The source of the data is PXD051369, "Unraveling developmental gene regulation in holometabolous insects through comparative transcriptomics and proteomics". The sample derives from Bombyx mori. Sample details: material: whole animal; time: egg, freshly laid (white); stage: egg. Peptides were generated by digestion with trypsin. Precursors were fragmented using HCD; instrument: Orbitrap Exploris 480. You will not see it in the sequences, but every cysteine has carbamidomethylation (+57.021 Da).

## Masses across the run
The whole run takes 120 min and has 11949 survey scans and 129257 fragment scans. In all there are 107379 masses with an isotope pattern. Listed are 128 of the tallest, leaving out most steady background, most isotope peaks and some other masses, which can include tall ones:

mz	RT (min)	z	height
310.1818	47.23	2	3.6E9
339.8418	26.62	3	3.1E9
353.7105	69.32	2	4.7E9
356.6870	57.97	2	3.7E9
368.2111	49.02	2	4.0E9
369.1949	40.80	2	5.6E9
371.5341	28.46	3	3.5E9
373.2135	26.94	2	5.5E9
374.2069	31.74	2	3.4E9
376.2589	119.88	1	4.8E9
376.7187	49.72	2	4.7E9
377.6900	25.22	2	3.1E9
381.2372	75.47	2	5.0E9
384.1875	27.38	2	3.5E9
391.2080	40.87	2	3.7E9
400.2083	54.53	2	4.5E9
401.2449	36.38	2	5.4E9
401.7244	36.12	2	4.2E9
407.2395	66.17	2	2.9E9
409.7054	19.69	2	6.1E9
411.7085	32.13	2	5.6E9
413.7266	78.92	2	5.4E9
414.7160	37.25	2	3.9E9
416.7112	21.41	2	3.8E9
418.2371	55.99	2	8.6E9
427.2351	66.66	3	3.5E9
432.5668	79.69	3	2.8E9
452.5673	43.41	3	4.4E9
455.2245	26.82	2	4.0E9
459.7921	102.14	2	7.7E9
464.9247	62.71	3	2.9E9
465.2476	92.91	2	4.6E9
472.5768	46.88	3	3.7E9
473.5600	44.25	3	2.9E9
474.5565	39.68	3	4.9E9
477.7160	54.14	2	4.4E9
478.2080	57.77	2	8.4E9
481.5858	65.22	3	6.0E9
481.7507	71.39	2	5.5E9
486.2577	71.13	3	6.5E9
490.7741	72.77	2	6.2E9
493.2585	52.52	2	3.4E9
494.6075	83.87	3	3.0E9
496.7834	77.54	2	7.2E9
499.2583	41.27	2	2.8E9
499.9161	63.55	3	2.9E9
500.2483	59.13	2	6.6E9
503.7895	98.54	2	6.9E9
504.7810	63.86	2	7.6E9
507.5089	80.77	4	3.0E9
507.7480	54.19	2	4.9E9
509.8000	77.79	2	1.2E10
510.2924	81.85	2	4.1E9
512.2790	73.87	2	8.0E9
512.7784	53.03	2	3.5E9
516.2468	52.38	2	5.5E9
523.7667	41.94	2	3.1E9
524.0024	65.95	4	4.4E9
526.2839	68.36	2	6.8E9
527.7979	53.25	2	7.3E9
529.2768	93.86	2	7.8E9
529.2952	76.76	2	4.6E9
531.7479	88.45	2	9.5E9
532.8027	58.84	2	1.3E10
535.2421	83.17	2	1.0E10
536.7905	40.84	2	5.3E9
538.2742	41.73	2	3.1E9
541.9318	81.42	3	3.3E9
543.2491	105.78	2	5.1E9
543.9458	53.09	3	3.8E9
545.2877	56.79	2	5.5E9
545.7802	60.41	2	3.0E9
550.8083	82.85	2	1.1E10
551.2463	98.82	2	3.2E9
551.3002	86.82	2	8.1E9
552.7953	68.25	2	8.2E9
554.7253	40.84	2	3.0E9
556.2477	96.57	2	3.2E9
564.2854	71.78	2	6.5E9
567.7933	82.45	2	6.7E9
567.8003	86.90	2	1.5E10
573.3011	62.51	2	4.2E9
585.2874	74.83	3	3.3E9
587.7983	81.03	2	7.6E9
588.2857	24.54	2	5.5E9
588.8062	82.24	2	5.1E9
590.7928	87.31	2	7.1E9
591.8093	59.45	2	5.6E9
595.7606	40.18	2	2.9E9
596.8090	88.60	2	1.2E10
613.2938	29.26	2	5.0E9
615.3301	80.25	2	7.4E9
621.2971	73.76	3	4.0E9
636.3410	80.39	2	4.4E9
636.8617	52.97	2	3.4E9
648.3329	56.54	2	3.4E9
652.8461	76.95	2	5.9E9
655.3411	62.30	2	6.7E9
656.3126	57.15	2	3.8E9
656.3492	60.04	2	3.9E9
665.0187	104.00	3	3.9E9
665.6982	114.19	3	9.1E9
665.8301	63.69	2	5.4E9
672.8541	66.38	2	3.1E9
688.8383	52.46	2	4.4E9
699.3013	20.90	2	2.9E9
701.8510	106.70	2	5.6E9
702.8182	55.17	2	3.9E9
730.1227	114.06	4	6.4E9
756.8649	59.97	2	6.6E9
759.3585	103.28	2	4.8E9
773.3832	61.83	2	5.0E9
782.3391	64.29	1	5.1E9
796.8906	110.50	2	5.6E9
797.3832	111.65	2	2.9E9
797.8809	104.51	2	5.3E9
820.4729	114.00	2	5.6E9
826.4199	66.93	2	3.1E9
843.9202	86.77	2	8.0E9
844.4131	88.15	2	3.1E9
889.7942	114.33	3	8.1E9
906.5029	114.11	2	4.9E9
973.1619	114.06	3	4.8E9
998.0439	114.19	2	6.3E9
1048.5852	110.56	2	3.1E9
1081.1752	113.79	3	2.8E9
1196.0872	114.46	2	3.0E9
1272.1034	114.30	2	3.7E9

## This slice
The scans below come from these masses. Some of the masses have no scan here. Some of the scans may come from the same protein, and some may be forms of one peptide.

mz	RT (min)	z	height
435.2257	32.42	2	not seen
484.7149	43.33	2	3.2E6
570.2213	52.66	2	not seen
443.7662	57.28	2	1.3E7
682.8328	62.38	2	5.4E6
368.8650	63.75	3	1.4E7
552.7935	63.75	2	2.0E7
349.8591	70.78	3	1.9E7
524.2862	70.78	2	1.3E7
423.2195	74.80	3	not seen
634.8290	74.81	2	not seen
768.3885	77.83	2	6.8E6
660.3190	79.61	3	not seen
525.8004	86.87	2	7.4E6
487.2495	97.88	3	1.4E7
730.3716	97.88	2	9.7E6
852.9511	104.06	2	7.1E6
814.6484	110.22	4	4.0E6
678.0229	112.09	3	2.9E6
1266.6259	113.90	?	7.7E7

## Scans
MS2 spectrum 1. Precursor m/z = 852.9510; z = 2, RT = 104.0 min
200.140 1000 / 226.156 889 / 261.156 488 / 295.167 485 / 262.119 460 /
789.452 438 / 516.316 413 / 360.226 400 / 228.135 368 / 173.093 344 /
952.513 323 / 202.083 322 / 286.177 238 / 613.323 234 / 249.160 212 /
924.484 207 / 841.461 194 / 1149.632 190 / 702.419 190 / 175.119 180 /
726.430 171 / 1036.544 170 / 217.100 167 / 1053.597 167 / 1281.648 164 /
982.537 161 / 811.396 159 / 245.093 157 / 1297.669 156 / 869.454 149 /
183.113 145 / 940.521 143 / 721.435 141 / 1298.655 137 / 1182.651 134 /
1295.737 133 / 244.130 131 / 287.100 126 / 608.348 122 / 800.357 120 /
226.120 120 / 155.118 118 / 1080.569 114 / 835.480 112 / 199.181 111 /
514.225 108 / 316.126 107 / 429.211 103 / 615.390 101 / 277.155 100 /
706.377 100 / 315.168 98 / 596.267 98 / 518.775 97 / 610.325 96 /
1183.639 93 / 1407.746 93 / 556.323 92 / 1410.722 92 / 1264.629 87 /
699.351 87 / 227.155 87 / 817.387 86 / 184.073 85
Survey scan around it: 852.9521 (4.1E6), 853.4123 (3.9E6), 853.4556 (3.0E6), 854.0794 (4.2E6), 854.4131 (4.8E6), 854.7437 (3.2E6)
Annotated peaks:
y(2)	295.17
b(2)	262.12
b(6)	699.35
b(8)	869.45
b(9)	982.54
b(12)	1297.67
y(2)-H2O	277.16
b(2)-NH3	245.09
a(8)	841.46
Assignment: FNPKPN(deam)GILNSNLYI
Confidence in the match: very likely, 85%

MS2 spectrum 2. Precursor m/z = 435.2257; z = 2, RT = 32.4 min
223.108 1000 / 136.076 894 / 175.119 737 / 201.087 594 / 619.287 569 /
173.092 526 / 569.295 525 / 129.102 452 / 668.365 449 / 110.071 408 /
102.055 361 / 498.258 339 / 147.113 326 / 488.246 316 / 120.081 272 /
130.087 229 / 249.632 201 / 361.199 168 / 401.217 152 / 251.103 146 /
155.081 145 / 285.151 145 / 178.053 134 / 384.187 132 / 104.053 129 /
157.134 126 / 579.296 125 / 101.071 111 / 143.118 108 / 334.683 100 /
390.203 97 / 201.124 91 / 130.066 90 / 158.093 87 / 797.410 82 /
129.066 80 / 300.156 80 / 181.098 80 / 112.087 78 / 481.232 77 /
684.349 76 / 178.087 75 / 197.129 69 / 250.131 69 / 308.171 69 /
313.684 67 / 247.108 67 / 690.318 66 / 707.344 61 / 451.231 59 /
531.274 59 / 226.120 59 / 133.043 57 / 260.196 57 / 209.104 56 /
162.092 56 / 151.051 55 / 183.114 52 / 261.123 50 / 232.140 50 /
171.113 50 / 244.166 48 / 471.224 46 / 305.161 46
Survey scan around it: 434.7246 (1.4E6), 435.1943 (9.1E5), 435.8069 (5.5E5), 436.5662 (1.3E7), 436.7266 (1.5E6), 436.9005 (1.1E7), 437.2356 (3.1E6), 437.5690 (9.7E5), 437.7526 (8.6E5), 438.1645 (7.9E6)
Annotated peaks:
y(1)	175.12
y(2)	361.20
y(3)	498.26
y(4)	569.30
y(4)^2	285.15
y(5)	668.37
y(5)^2	334.68
y(6)	797.41
b(2)	201.09
b(3)	300.16
y(1)-NH3	158.09
y(3)-NH3	481.23
y(6)-H2O^2	390.20
a(2)	173.09
VAH internal	308.17
immonium E	102.06
immonium H	110.07
immonium R-NH3	112.09
Assignment: AEVAHWR with an M+1 precursor
Confidence in the match: near certain, 99%

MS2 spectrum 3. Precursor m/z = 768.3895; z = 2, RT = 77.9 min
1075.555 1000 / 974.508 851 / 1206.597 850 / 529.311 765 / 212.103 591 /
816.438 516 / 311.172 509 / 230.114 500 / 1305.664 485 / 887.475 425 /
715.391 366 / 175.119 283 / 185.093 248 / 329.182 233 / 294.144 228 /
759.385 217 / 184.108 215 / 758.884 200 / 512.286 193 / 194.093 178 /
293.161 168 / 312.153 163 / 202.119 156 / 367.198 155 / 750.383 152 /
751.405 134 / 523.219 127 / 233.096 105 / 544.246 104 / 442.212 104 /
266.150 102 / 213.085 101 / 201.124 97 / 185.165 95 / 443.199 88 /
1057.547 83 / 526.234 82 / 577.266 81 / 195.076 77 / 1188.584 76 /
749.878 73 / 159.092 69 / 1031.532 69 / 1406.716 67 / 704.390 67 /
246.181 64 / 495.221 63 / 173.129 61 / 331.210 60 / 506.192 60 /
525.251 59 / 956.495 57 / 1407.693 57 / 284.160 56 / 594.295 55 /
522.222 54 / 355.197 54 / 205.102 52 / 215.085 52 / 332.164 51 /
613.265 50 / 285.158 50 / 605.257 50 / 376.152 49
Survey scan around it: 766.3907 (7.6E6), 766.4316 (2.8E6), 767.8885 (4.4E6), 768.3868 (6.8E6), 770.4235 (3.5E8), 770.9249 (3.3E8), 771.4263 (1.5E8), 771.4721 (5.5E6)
Annotated peaks:
y(1)	175.12
y(3)	331.21
y(5)	529.31
y(6)	715.39
y(7)	816.44
y(8)	887.48
y(9)	974.51
y(10)	1075.56
y(11)	1206.60
y(12)	1305.66
y(13)	1406.72
b(2)	230.11
b(3)	329.18
y(5)-NH3	512.29
y(9)-H2O	956.50
y(10)-H2O	1057.55
y(11)-H2O	1188.58
b(2)-H2O	212.10
b(2)-NH3	213.09
b(3)-H2O	311.17
b(3)-NH3	312.15
b(4)-H2O	442.21
b(4)-NH3	443.20
b(5)-NH3	544.25
a(2)	202.12
precursor-H2O^2	758.88
TV-CO internal	173.13
TV internal	201.12
MT-CO internal	205.10
MT-H2O internal	215.09
MT internal	233.10
TVM internal	332.16
PTGV internal	355.20
immonium W	159.09
precursor-H2O^2 isotope	759.39
Assignment: QTVMTSATWPTGVR with an M+1 precursor
Confidence in the match: near certain, 99%

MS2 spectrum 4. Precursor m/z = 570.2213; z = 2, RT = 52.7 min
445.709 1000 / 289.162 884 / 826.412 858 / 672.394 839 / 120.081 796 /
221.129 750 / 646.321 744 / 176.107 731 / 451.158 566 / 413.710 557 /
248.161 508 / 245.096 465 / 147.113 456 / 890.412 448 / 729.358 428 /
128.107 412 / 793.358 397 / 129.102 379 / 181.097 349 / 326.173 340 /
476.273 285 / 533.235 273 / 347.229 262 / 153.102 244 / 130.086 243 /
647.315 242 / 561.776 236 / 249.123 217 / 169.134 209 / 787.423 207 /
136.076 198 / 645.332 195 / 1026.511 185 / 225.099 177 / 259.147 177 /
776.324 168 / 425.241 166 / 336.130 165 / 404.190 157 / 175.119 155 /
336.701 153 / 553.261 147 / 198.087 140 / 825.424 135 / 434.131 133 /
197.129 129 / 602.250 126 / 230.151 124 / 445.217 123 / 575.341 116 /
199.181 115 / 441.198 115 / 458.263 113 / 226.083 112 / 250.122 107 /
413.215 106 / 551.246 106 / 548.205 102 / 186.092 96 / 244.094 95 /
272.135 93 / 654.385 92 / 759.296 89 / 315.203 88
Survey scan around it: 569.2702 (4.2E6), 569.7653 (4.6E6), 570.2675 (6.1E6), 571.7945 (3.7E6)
Annotated peaks: none
Assignment: no peptide assigned

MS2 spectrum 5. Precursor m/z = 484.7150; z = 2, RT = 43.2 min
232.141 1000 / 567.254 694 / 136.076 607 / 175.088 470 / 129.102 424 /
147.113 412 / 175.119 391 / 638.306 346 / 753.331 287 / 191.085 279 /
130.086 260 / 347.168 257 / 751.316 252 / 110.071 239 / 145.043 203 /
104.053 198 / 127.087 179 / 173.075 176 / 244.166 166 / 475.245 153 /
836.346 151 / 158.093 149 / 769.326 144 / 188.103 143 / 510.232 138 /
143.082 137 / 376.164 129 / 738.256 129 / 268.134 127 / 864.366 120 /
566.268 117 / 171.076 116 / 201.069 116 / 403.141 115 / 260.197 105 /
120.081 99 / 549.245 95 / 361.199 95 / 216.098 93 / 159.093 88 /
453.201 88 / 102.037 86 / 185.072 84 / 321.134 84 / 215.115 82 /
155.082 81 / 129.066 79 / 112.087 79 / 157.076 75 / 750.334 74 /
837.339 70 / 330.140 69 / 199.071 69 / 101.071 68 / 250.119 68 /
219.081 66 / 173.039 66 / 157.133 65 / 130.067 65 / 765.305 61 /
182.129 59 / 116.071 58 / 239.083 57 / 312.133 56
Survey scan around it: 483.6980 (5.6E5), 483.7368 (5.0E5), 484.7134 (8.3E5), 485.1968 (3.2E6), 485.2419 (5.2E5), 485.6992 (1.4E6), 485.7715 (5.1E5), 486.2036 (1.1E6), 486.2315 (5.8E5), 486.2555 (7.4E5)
Annotated peaks:
y(1)	175.12
y(2)	361.20
y(3)	475.25
y(4)	638.31
y(5)	753.33
b(2)	216.10
y(1)-NH3	158.09
b(2)-NH3	199.07
a(2)	188.10
immonium R-NH3	112.09
immonium Y	136.08
immonium W	159.09
Assignment: NTDYNWR
Confidence in the match: very likely, 95%

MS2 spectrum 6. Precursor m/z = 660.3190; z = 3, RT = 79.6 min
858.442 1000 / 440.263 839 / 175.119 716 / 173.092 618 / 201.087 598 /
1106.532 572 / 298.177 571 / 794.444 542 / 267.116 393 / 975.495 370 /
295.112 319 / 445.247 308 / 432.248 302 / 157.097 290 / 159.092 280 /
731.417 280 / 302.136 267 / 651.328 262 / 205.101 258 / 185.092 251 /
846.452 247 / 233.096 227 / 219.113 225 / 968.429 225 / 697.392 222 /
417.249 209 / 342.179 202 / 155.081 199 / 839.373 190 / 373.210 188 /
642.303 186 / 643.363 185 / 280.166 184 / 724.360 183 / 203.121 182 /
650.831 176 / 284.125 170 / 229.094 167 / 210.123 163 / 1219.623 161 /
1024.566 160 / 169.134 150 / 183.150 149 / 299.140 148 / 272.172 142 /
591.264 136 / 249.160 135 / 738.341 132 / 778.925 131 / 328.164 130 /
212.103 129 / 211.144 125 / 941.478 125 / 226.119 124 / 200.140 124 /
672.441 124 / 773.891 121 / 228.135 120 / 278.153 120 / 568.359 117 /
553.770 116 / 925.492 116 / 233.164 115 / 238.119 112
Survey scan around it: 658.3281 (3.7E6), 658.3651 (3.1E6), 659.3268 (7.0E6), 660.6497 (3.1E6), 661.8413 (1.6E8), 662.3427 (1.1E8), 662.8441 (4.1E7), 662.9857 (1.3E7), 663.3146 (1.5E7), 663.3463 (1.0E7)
Annotated peaks:
y(1)	175.12
y(2)	272.17
y(4)	440.26
y(5)	568.36
y(6)	731.42
y(7)	846.45
y(8)	975.50
y(9)	1106.53
y(9)^2	553.77
y(10)	1219.62
y(12)^2	724.36
y(13)^2	773.89
b(2)	201.09
b(3)	302.14
b(3)-H2O	284.13
a(2)	173.09
VNN internal	328.16
NNL internal	342.18
Assignment: AETMVNNLMEDYKPAPR
Confidence in the match: near certain, 99%

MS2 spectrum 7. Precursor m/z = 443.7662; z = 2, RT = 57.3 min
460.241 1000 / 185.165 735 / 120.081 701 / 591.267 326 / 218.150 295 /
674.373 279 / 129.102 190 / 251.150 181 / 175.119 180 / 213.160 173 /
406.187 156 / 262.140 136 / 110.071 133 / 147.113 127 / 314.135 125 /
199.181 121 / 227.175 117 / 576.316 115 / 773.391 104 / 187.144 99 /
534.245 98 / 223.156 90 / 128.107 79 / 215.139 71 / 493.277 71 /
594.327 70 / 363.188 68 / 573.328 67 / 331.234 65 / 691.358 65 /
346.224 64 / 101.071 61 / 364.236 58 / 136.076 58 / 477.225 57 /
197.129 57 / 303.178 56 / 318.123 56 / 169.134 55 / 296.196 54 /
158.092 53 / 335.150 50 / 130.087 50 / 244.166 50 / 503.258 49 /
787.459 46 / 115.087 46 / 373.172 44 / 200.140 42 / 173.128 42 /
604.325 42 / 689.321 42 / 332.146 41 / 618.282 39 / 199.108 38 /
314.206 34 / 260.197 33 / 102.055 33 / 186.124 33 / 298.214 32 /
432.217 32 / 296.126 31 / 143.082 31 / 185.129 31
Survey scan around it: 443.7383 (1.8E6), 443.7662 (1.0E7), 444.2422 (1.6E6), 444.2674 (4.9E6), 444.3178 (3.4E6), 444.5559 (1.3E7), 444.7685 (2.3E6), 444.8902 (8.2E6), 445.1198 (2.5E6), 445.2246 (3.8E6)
Annotated peaks:
y(1)	147.11
y(2)	262.14
y(3)	363.19
y(4)	460.24
y(5)	573.33
y(6)	674.37
y(7)	787.46
b(2)	213.16
b(3)	314.21
y(1)-H2O	129.10
y(1)-NH3	130.09
b(3)-H2O	296.20
a(2)	185.17
PTD-H2O internal	296.13
PTD internal	314.14
Assignment: VITIPTDK
Confidence in the match: near certain, 99%
Looks chimeric with: HLIETFGGAACR (3+, m/z 444.56): y(1) 175.12, b(2) 251.15, y(2) 335.15, b(3) 364.24, y(3) 406.19, y(4) 477.23, b(4) 493.28, y(5) 534.25, y(6) 591.27, b(5) 594.33

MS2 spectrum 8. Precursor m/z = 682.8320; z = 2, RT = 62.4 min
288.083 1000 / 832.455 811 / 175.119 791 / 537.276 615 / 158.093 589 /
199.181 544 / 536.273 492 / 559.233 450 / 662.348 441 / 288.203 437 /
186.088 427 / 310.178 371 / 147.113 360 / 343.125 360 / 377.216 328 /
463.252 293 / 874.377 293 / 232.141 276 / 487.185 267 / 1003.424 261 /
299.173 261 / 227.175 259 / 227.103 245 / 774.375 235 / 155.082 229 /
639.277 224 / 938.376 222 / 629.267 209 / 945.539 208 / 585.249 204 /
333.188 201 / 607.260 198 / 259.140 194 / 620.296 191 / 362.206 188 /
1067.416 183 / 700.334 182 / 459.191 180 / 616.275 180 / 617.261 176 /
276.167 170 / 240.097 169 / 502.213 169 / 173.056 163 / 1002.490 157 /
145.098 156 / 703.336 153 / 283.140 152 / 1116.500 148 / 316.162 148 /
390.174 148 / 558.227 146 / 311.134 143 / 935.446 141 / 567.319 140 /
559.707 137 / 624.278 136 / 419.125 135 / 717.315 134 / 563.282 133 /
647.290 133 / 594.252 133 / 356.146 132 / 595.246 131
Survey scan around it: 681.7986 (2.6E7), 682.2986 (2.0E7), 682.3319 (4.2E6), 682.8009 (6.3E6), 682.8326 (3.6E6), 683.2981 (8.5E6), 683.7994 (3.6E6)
Annotated peaks:
y(1)	147.11
y(4)	362.21
y(5)	463.25
y(7)	662.35
y(9)	832.46
y(10)	945.54
b(2)	173.06
b(3)	288.08
b(4)	419.13
Assignment: GDDMIGIAQTGTGK with an M+1 precursor
Confidence in the match: near certain, 99%

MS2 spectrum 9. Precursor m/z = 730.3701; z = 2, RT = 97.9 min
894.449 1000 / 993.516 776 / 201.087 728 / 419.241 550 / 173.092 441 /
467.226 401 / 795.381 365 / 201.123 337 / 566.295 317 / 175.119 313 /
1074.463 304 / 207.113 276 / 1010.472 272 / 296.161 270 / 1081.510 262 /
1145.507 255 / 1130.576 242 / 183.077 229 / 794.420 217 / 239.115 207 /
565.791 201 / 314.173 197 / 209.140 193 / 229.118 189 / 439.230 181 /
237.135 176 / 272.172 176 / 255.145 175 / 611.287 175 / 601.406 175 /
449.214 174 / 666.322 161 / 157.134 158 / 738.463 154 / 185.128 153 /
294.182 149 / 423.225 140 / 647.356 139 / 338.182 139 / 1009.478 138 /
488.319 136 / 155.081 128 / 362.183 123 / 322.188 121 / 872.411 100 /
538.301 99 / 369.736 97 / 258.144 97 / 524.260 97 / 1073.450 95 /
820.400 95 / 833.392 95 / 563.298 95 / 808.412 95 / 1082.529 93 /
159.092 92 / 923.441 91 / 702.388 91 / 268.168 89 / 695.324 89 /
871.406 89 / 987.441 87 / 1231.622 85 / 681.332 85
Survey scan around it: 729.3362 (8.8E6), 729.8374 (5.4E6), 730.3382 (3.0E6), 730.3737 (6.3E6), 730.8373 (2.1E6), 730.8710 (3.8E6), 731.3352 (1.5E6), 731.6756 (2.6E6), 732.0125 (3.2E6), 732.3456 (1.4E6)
Annotated peaks:
y(1)	175.12
y(2)	272.17
y(3)	419.24
y(5)	681.33
y(6)	795.38
y(7)	894.45
y(8)	993.52
y(9)	1130.58
y(9)^2	565.79
y(10)	1231.62
b(2)	229.12
b(4)	467.23
b(5)	566.30
y(2)-NH3	255.15
b(4)-H2O	449.21
b(6)-H2O	647.36
a(2)	201.12
a(4)	439.23
a(5)	538.30
HV-CO internal	209.14
HV internal	237.14
TH internal	239.12
THV internal	338.18
Assignment: DLTHVVNFDFPR
Confidence in the match: near certain, 99%

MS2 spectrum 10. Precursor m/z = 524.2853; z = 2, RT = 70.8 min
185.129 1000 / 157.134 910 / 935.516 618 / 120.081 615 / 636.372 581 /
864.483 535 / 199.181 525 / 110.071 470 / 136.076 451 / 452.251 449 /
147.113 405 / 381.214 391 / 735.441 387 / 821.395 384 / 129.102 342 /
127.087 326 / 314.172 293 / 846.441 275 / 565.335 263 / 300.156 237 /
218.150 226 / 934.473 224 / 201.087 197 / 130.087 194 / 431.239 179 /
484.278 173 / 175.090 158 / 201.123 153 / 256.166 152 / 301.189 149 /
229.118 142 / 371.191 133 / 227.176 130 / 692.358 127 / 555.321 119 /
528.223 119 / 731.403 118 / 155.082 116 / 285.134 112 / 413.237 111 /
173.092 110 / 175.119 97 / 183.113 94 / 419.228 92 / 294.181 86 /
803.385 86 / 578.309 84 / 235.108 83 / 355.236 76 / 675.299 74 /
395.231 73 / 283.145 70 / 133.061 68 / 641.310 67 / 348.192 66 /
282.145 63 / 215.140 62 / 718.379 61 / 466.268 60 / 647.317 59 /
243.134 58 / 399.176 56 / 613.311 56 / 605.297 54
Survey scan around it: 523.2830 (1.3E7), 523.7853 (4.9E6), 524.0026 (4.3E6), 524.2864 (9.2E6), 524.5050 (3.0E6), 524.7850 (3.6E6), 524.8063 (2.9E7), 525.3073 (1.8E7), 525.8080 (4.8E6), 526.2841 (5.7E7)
Annotated peaks:
y(1)	147.11
y(2)	294.18
y(3)	431.24
y(4)	578.31
y(5)	692.36
y(6)	821.40
y(7)	934.47
b(2)	227.18
y(1)-H2O	129.10
y(1)-NH3	130.09
y(6)-H2O	803.39
b(4)-H2O	452.25
a(2)	199.18
NFH internal	399.18
ENFH internal	528.22
immonium H	110.07
immonium F	120.08
Assignment: ILENFHFK
Confidence in the match: near certain, 99%
Looks chimeric with: IAEVALAYAK (2+, m/z 524.81): b(2) 185.13, y(2) 218.15, b(3) 314.17, y(3) 381.21, b(4) 413.24, b(5) 484.28, y(5) 565.34, y(6) 636.37, y(7) 735.44, y(8) 864.48, y(9) 935.52

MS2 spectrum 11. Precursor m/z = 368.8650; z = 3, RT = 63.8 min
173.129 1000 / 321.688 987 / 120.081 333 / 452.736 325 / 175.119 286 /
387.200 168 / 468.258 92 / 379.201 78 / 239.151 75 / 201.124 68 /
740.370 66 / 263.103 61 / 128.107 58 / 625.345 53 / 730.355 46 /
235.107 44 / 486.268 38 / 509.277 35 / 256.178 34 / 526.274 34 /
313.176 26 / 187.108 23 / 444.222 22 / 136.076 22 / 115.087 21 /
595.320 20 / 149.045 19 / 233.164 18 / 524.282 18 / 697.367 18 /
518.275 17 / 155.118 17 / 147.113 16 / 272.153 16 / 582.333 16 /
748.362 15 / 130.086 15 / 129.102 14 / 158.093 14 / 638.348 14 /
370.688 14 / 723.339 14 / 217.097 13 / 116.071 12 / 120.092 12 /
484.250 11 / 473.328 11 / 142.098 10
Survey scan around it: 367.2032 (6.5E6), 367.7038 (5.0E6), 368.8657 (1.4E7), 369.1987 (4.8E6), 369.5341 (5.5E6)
Annotated peaks:
y(1)	175.12
y(3)	387.20
y(4)^2	272.15
y(5)^2	321.69
y(6)^2	379.20
y(7)^2	452.74
y(8)^2	509.28
b(2)	201.12
y(1)-NH3	158.09
y(4)-NH3	526.27
y(5)-NH3	625.35
y(5)-NH3^2	313.18
y(6)-NH3	740.37
y(6)-NH3^2	370.69
y(7)-NH3^2	444.22
a(2)	173.13
FD-CO internal	235.11
VR internal	256.18
FD internal	263.10
DVRP internal	468.26
FDVR internal	518.28
immonium F	120.08
Assignment: SLFDVRPDR
Confidence in the match: near certain, 99%

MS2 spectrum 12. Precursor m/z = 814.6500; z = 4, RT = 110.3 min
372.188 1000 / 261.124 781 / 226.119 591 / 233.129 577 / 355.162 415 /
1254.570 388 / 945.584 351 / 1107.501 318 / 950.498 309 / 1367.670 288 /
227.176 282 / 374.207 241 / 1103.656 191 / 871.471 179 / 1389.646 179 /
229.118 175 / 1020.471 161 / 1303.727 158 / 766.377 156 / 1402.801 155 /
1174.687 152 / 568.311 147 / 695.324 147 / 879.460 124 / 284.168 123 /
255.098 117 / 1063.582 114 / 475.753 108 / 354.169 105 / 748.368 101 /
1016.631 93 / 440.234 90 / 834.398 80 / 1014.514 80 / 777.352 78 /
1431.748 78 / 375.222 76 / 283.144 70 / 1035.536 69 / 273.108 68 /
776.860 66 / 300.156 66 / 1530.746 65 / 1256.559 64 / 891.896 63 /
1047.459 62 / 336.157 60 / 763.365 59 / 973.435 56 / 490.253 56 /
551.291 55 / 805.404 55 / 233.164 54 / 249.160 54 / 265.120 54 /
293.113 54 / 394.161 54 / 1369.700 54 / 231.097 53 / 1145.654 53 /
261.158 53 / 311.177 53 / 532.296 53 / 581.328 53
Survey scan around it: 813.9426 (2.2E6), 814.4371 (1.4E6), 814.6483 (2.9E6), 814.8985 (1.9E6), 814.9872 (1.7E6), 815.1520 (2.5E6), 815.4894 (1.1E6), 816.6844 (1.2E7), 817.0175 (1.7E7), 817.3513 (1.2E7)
Annotated peaks:
y(11)	1389.65
y(12)^2	776.86
y(14)^2	891.90
y(15)^2	973.44
b(7)	766.38
b(8)	879.46
b(8)^2	440.23
b(9)	950.50
b(9)^2	475.75
b(10)	1063.58
b(10)^2	532.30
b(7)-H2O	748.37
Assignment: EHLDLSALALVFYTEYPEEHEQNEIHK with an M+1 precursor
Confidence in the match: very likely, 90%

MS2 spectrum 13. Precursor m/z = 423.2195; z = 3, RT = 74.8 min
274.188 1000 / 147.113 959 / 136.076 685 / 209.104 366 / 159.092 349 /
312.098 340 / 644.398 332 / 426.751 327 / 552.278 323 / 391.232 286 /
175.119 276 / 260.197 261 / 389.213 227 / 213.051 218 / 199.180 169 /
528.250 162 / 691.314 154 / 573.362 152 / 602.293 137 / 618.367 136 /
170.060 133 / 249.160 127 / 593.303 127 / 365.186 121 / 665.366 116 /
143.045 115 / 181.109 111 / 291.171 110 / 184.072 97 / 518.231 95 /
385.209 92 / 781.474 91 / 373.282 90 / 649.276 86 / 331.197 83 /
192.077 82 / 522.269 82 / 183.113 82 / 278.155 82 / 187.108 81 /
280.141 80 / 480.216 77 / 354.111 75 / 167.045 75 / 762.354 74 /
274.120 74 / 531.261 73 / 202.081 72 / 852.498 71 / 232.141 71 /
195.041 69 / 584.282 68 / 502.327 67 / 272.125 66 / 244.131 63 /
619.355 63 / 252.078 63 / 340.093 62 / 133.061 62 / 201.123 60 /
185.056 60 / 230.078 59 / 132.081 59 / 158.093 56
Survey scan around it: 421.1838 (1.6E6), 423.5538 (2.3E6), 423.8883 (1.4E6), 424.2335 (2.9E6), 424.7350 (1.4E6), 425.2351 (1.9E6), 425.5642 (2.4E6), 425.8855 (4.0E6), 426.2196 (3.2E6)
Annotated peaks:
y(1)	147.11
y(2)	260.20
y(3)	373.28
y(4)	502.33
y(5)	573.36
y(6)	644.40
y(7)^2	391.23
y(8)	852.50
y(8)^2	426.75
y(10)^3	385.21
b(2)	230.08
b(2)-NH3	213.05
a(2)	202.08
AAE internal	272.13
AHA internal	280.14
immonium W	159.09
Assignment: NDWAHAAELIK
Confidence in the match: near certain, 99%

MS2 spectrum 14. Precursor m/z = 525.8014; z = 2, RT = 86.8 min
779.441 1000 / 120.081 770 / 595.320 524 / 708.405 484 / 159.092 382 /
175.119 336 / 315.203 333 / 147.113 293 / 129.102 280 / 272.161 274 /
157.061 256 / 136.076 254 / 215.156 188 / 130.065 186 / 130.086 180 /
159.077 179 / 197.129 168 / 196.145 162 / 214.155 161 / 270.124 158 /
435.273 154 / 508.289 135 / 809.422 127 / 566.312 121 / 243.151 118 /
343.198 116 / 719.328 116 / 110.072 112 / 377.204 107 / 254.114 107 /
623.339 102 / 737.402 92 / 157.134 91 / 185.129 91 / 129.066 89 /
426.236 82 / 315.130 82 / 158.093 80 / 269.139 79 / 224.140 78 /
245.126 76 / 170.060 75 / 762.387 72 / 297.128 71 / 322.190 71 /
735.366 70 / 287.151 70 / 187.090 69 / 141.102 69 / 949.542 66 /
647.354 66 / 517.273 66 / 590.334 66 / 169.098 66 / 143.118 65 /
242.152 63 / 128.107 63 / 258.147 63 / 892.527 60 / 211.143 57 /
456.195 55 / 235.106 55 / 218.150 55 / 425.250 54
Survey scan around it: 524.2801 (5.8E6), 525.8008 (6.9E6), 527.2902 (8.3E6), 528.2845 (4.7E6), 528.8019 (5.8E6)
Annotated peaks:
y(1)	175.12
y(4)	508.29
y(5)	595.32
y(6)	708.41
y(7)	779.44
y(8)	892.53
y(9)	949.54
b(2)	159.08
b(3)	272.16
b(4)	343.20
y(1)-NH3	158.09
y(2)-NH3	245.13
a(4)	315.20
IA-CO internal	157.13
IA internal	185.13
SF internal	235.11
GIA internal	242.15
immonium F	120.08
Assignment: TGIALSFVSR
Confidence in the match: near certain, 99%

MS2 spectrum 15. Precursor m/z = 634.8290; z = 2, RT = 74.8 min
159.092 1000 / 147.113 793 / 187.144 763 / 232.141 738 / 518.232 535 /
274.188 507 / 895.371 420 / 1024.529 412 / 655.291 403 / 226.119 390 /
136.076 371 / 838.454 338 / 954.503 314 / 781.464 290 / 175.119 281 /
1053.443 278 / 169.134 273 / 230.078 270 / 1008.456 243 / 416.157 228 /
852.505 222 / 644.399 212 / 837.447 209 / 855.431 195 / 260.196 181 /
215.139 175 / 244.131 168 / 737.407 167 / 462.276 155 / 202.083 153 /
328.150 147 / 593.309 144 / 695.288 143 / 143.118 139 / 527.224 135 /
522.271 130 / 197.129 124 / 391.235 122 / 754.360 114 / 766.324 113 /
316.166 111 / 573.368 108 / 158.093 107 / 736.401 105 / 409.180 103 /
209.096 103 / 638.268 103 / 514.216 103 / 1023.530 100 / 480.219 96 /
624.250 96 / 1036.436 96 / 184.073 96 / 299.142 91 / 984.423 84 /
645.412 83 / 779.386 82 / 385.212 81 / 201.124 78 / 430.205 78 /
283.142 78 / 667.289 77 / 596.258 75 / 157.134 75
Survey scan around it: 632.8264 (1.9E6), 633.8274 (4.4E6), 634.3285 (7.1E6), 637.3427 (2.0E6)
Annotated peaks:
y(1)	147.11
y(2)	260.20
y(5)	573.37
y(6)	644.40
y(7)	781.46
y(7)^2	391.24
y(8)	852.51
b(2)	230.08
b(3)	416.16
b(5)	624.25
b(6)	695.29
b(7)	766.32
b(8)	895.37
b(9)	1008.46
a(2)	202.08
a(5)	596.26
AAEL internal	385.21
immonium W	159.09
Assignment: NDWAHAAELIK with an M+1 precursor
Confidence in the match: near certain, 99%

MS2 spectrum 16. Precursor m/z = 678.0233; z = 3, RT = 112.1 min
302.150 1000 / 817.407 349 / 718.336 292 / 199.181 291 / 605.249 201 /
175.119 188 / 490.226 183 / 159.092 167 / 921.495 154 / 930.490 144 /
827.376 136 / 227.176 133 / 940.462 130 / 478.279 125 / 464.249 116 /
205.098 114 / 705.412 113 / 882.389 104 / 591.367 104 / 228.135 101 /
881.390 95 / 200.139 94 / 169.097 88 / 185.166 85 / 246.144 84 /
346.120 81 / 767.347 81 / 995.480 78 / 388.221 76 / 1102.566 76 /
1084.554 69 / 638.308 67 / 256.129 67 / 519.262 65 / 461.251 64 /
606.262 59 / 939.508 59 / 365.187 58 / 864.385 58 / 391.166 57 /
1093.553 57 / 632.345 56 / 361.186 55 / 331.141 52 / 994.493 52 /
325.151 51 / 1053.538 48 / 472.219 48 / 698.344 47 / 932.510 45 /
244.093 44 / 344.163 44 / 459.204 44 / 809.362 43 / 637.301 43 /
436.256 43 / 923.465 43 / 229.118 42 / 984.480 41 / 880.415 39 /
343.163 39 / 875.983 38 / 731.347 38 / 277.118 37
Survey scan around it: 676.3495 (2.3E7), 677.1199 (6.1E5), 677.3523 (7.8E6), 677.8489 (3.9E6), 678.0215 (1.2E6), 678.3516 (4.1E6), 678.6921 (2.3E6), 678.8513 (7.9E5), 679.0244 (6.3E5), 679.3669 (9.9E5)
Annotated peaks:
y(1)	175.12
y(3)	361.19
y(4)	490.23
y(5)	605.25
y(6)	718.34
y(7)	817.41
y(8)	930.49
y(9)	1093.55
b(4)	478.28
b(5)	591.37
b(6)	705.41
b(8)	939.51
b(9)	1102.57
y(4)-H2O	472.22
b(4)-NH3	461.25
b(8)-H2O	921.50
b(9)-H2O	1084.55
Assignment: HLNIINFSYIVLDEADR
Confidence in the match: near certain, 99%

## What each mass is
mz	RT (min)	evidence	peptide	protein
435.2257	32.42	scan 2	AEVAHWR with an M+1 precursor	RNA helicase (A0A8R2AQP5)
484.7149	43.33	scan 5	NTDYNWR	RNA helicase (A0A8R2AQP5)
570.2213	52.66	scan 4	unlabelled	-
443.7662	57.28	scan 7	VITIPTDK	RNA helicase (A0A8R2AQP5)
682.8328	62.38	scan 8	GDDMIGIAQTGTGK with an M+1 precursor	RNA helicase (A0A8R2AQP5)
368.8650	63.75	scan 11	SLFDVRPDR	RNA helicase (A0A8R2AQP5)
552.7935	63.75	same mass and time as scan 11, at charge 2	SLFDVRPDR	RNA helicase (A0A8R2AQP5)
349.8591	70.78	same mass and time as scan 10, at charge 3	ILENFHFK	Proteasome assembly chaperone 1 (A0A8R2AQB5)
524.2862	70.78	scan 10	ILENFHFK	Proteasome assembly chaperone 1 (A0A8R2AQB5)
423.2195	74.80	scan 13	NDWAHAAELIK	RNA helicase (A0A8R2AQP5)
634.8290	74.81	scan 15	NDWAHAAELIK with an M+1 precursor	RNA helicase (A0A8R2AQP5)
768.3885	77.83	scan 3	QTVMTSATWPTGVR with an M+1 precursor	RNA helicase (A0A8R2AQP5)
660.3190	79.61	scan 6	AETMVNNLMEDYKPAPR	RNA helicase (A0A8R2AQP5)
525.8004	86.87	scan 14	TGIALSFVSR	RNA helicase (A0A8R2AQP5)
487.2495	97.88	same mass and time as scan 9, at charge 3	DLTHVVNFDFPR	RNA helicase (A0A8R2AQP5)
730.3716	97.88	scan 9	DLTHVVNFDFPR	RNA helicase (A0A8R2AQP5)
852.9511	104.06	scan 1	FNPKPN(deam)GILNSNLYI	Proteasome assembly chaperone 1 (A0A8R2AQB5)
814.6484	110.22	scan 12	EHLDLSALALVFYTEYPEEHEQNEIHK with an M+1 precursor	Proteasome assembly chaperone 1 (A0A8R2AQB5)
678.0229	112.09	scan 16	HLNIINFSYIVLDEADR	RNA helicase (A0A8R2AQP5)
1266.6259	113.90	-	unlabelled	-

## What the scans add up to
- Scans 1, 10 and 12: 3 peptides of Proteasome assembly chaperone 1 (A0A8R2AQB5). These scans cover residues 177-226 of its 226 residues.
- Scans 2, 3, 5, 6, 7, 8, 9, 11, 13, 14, 15 and 16: 11 peptides of RNA helicase (101735665, A0A8R2AQP5). These scans cover residues 44-50, 77-84, 131-147, 212-218, 282-295, 387-403, 416-438, 558-569 and 587-607 of its 656 residues.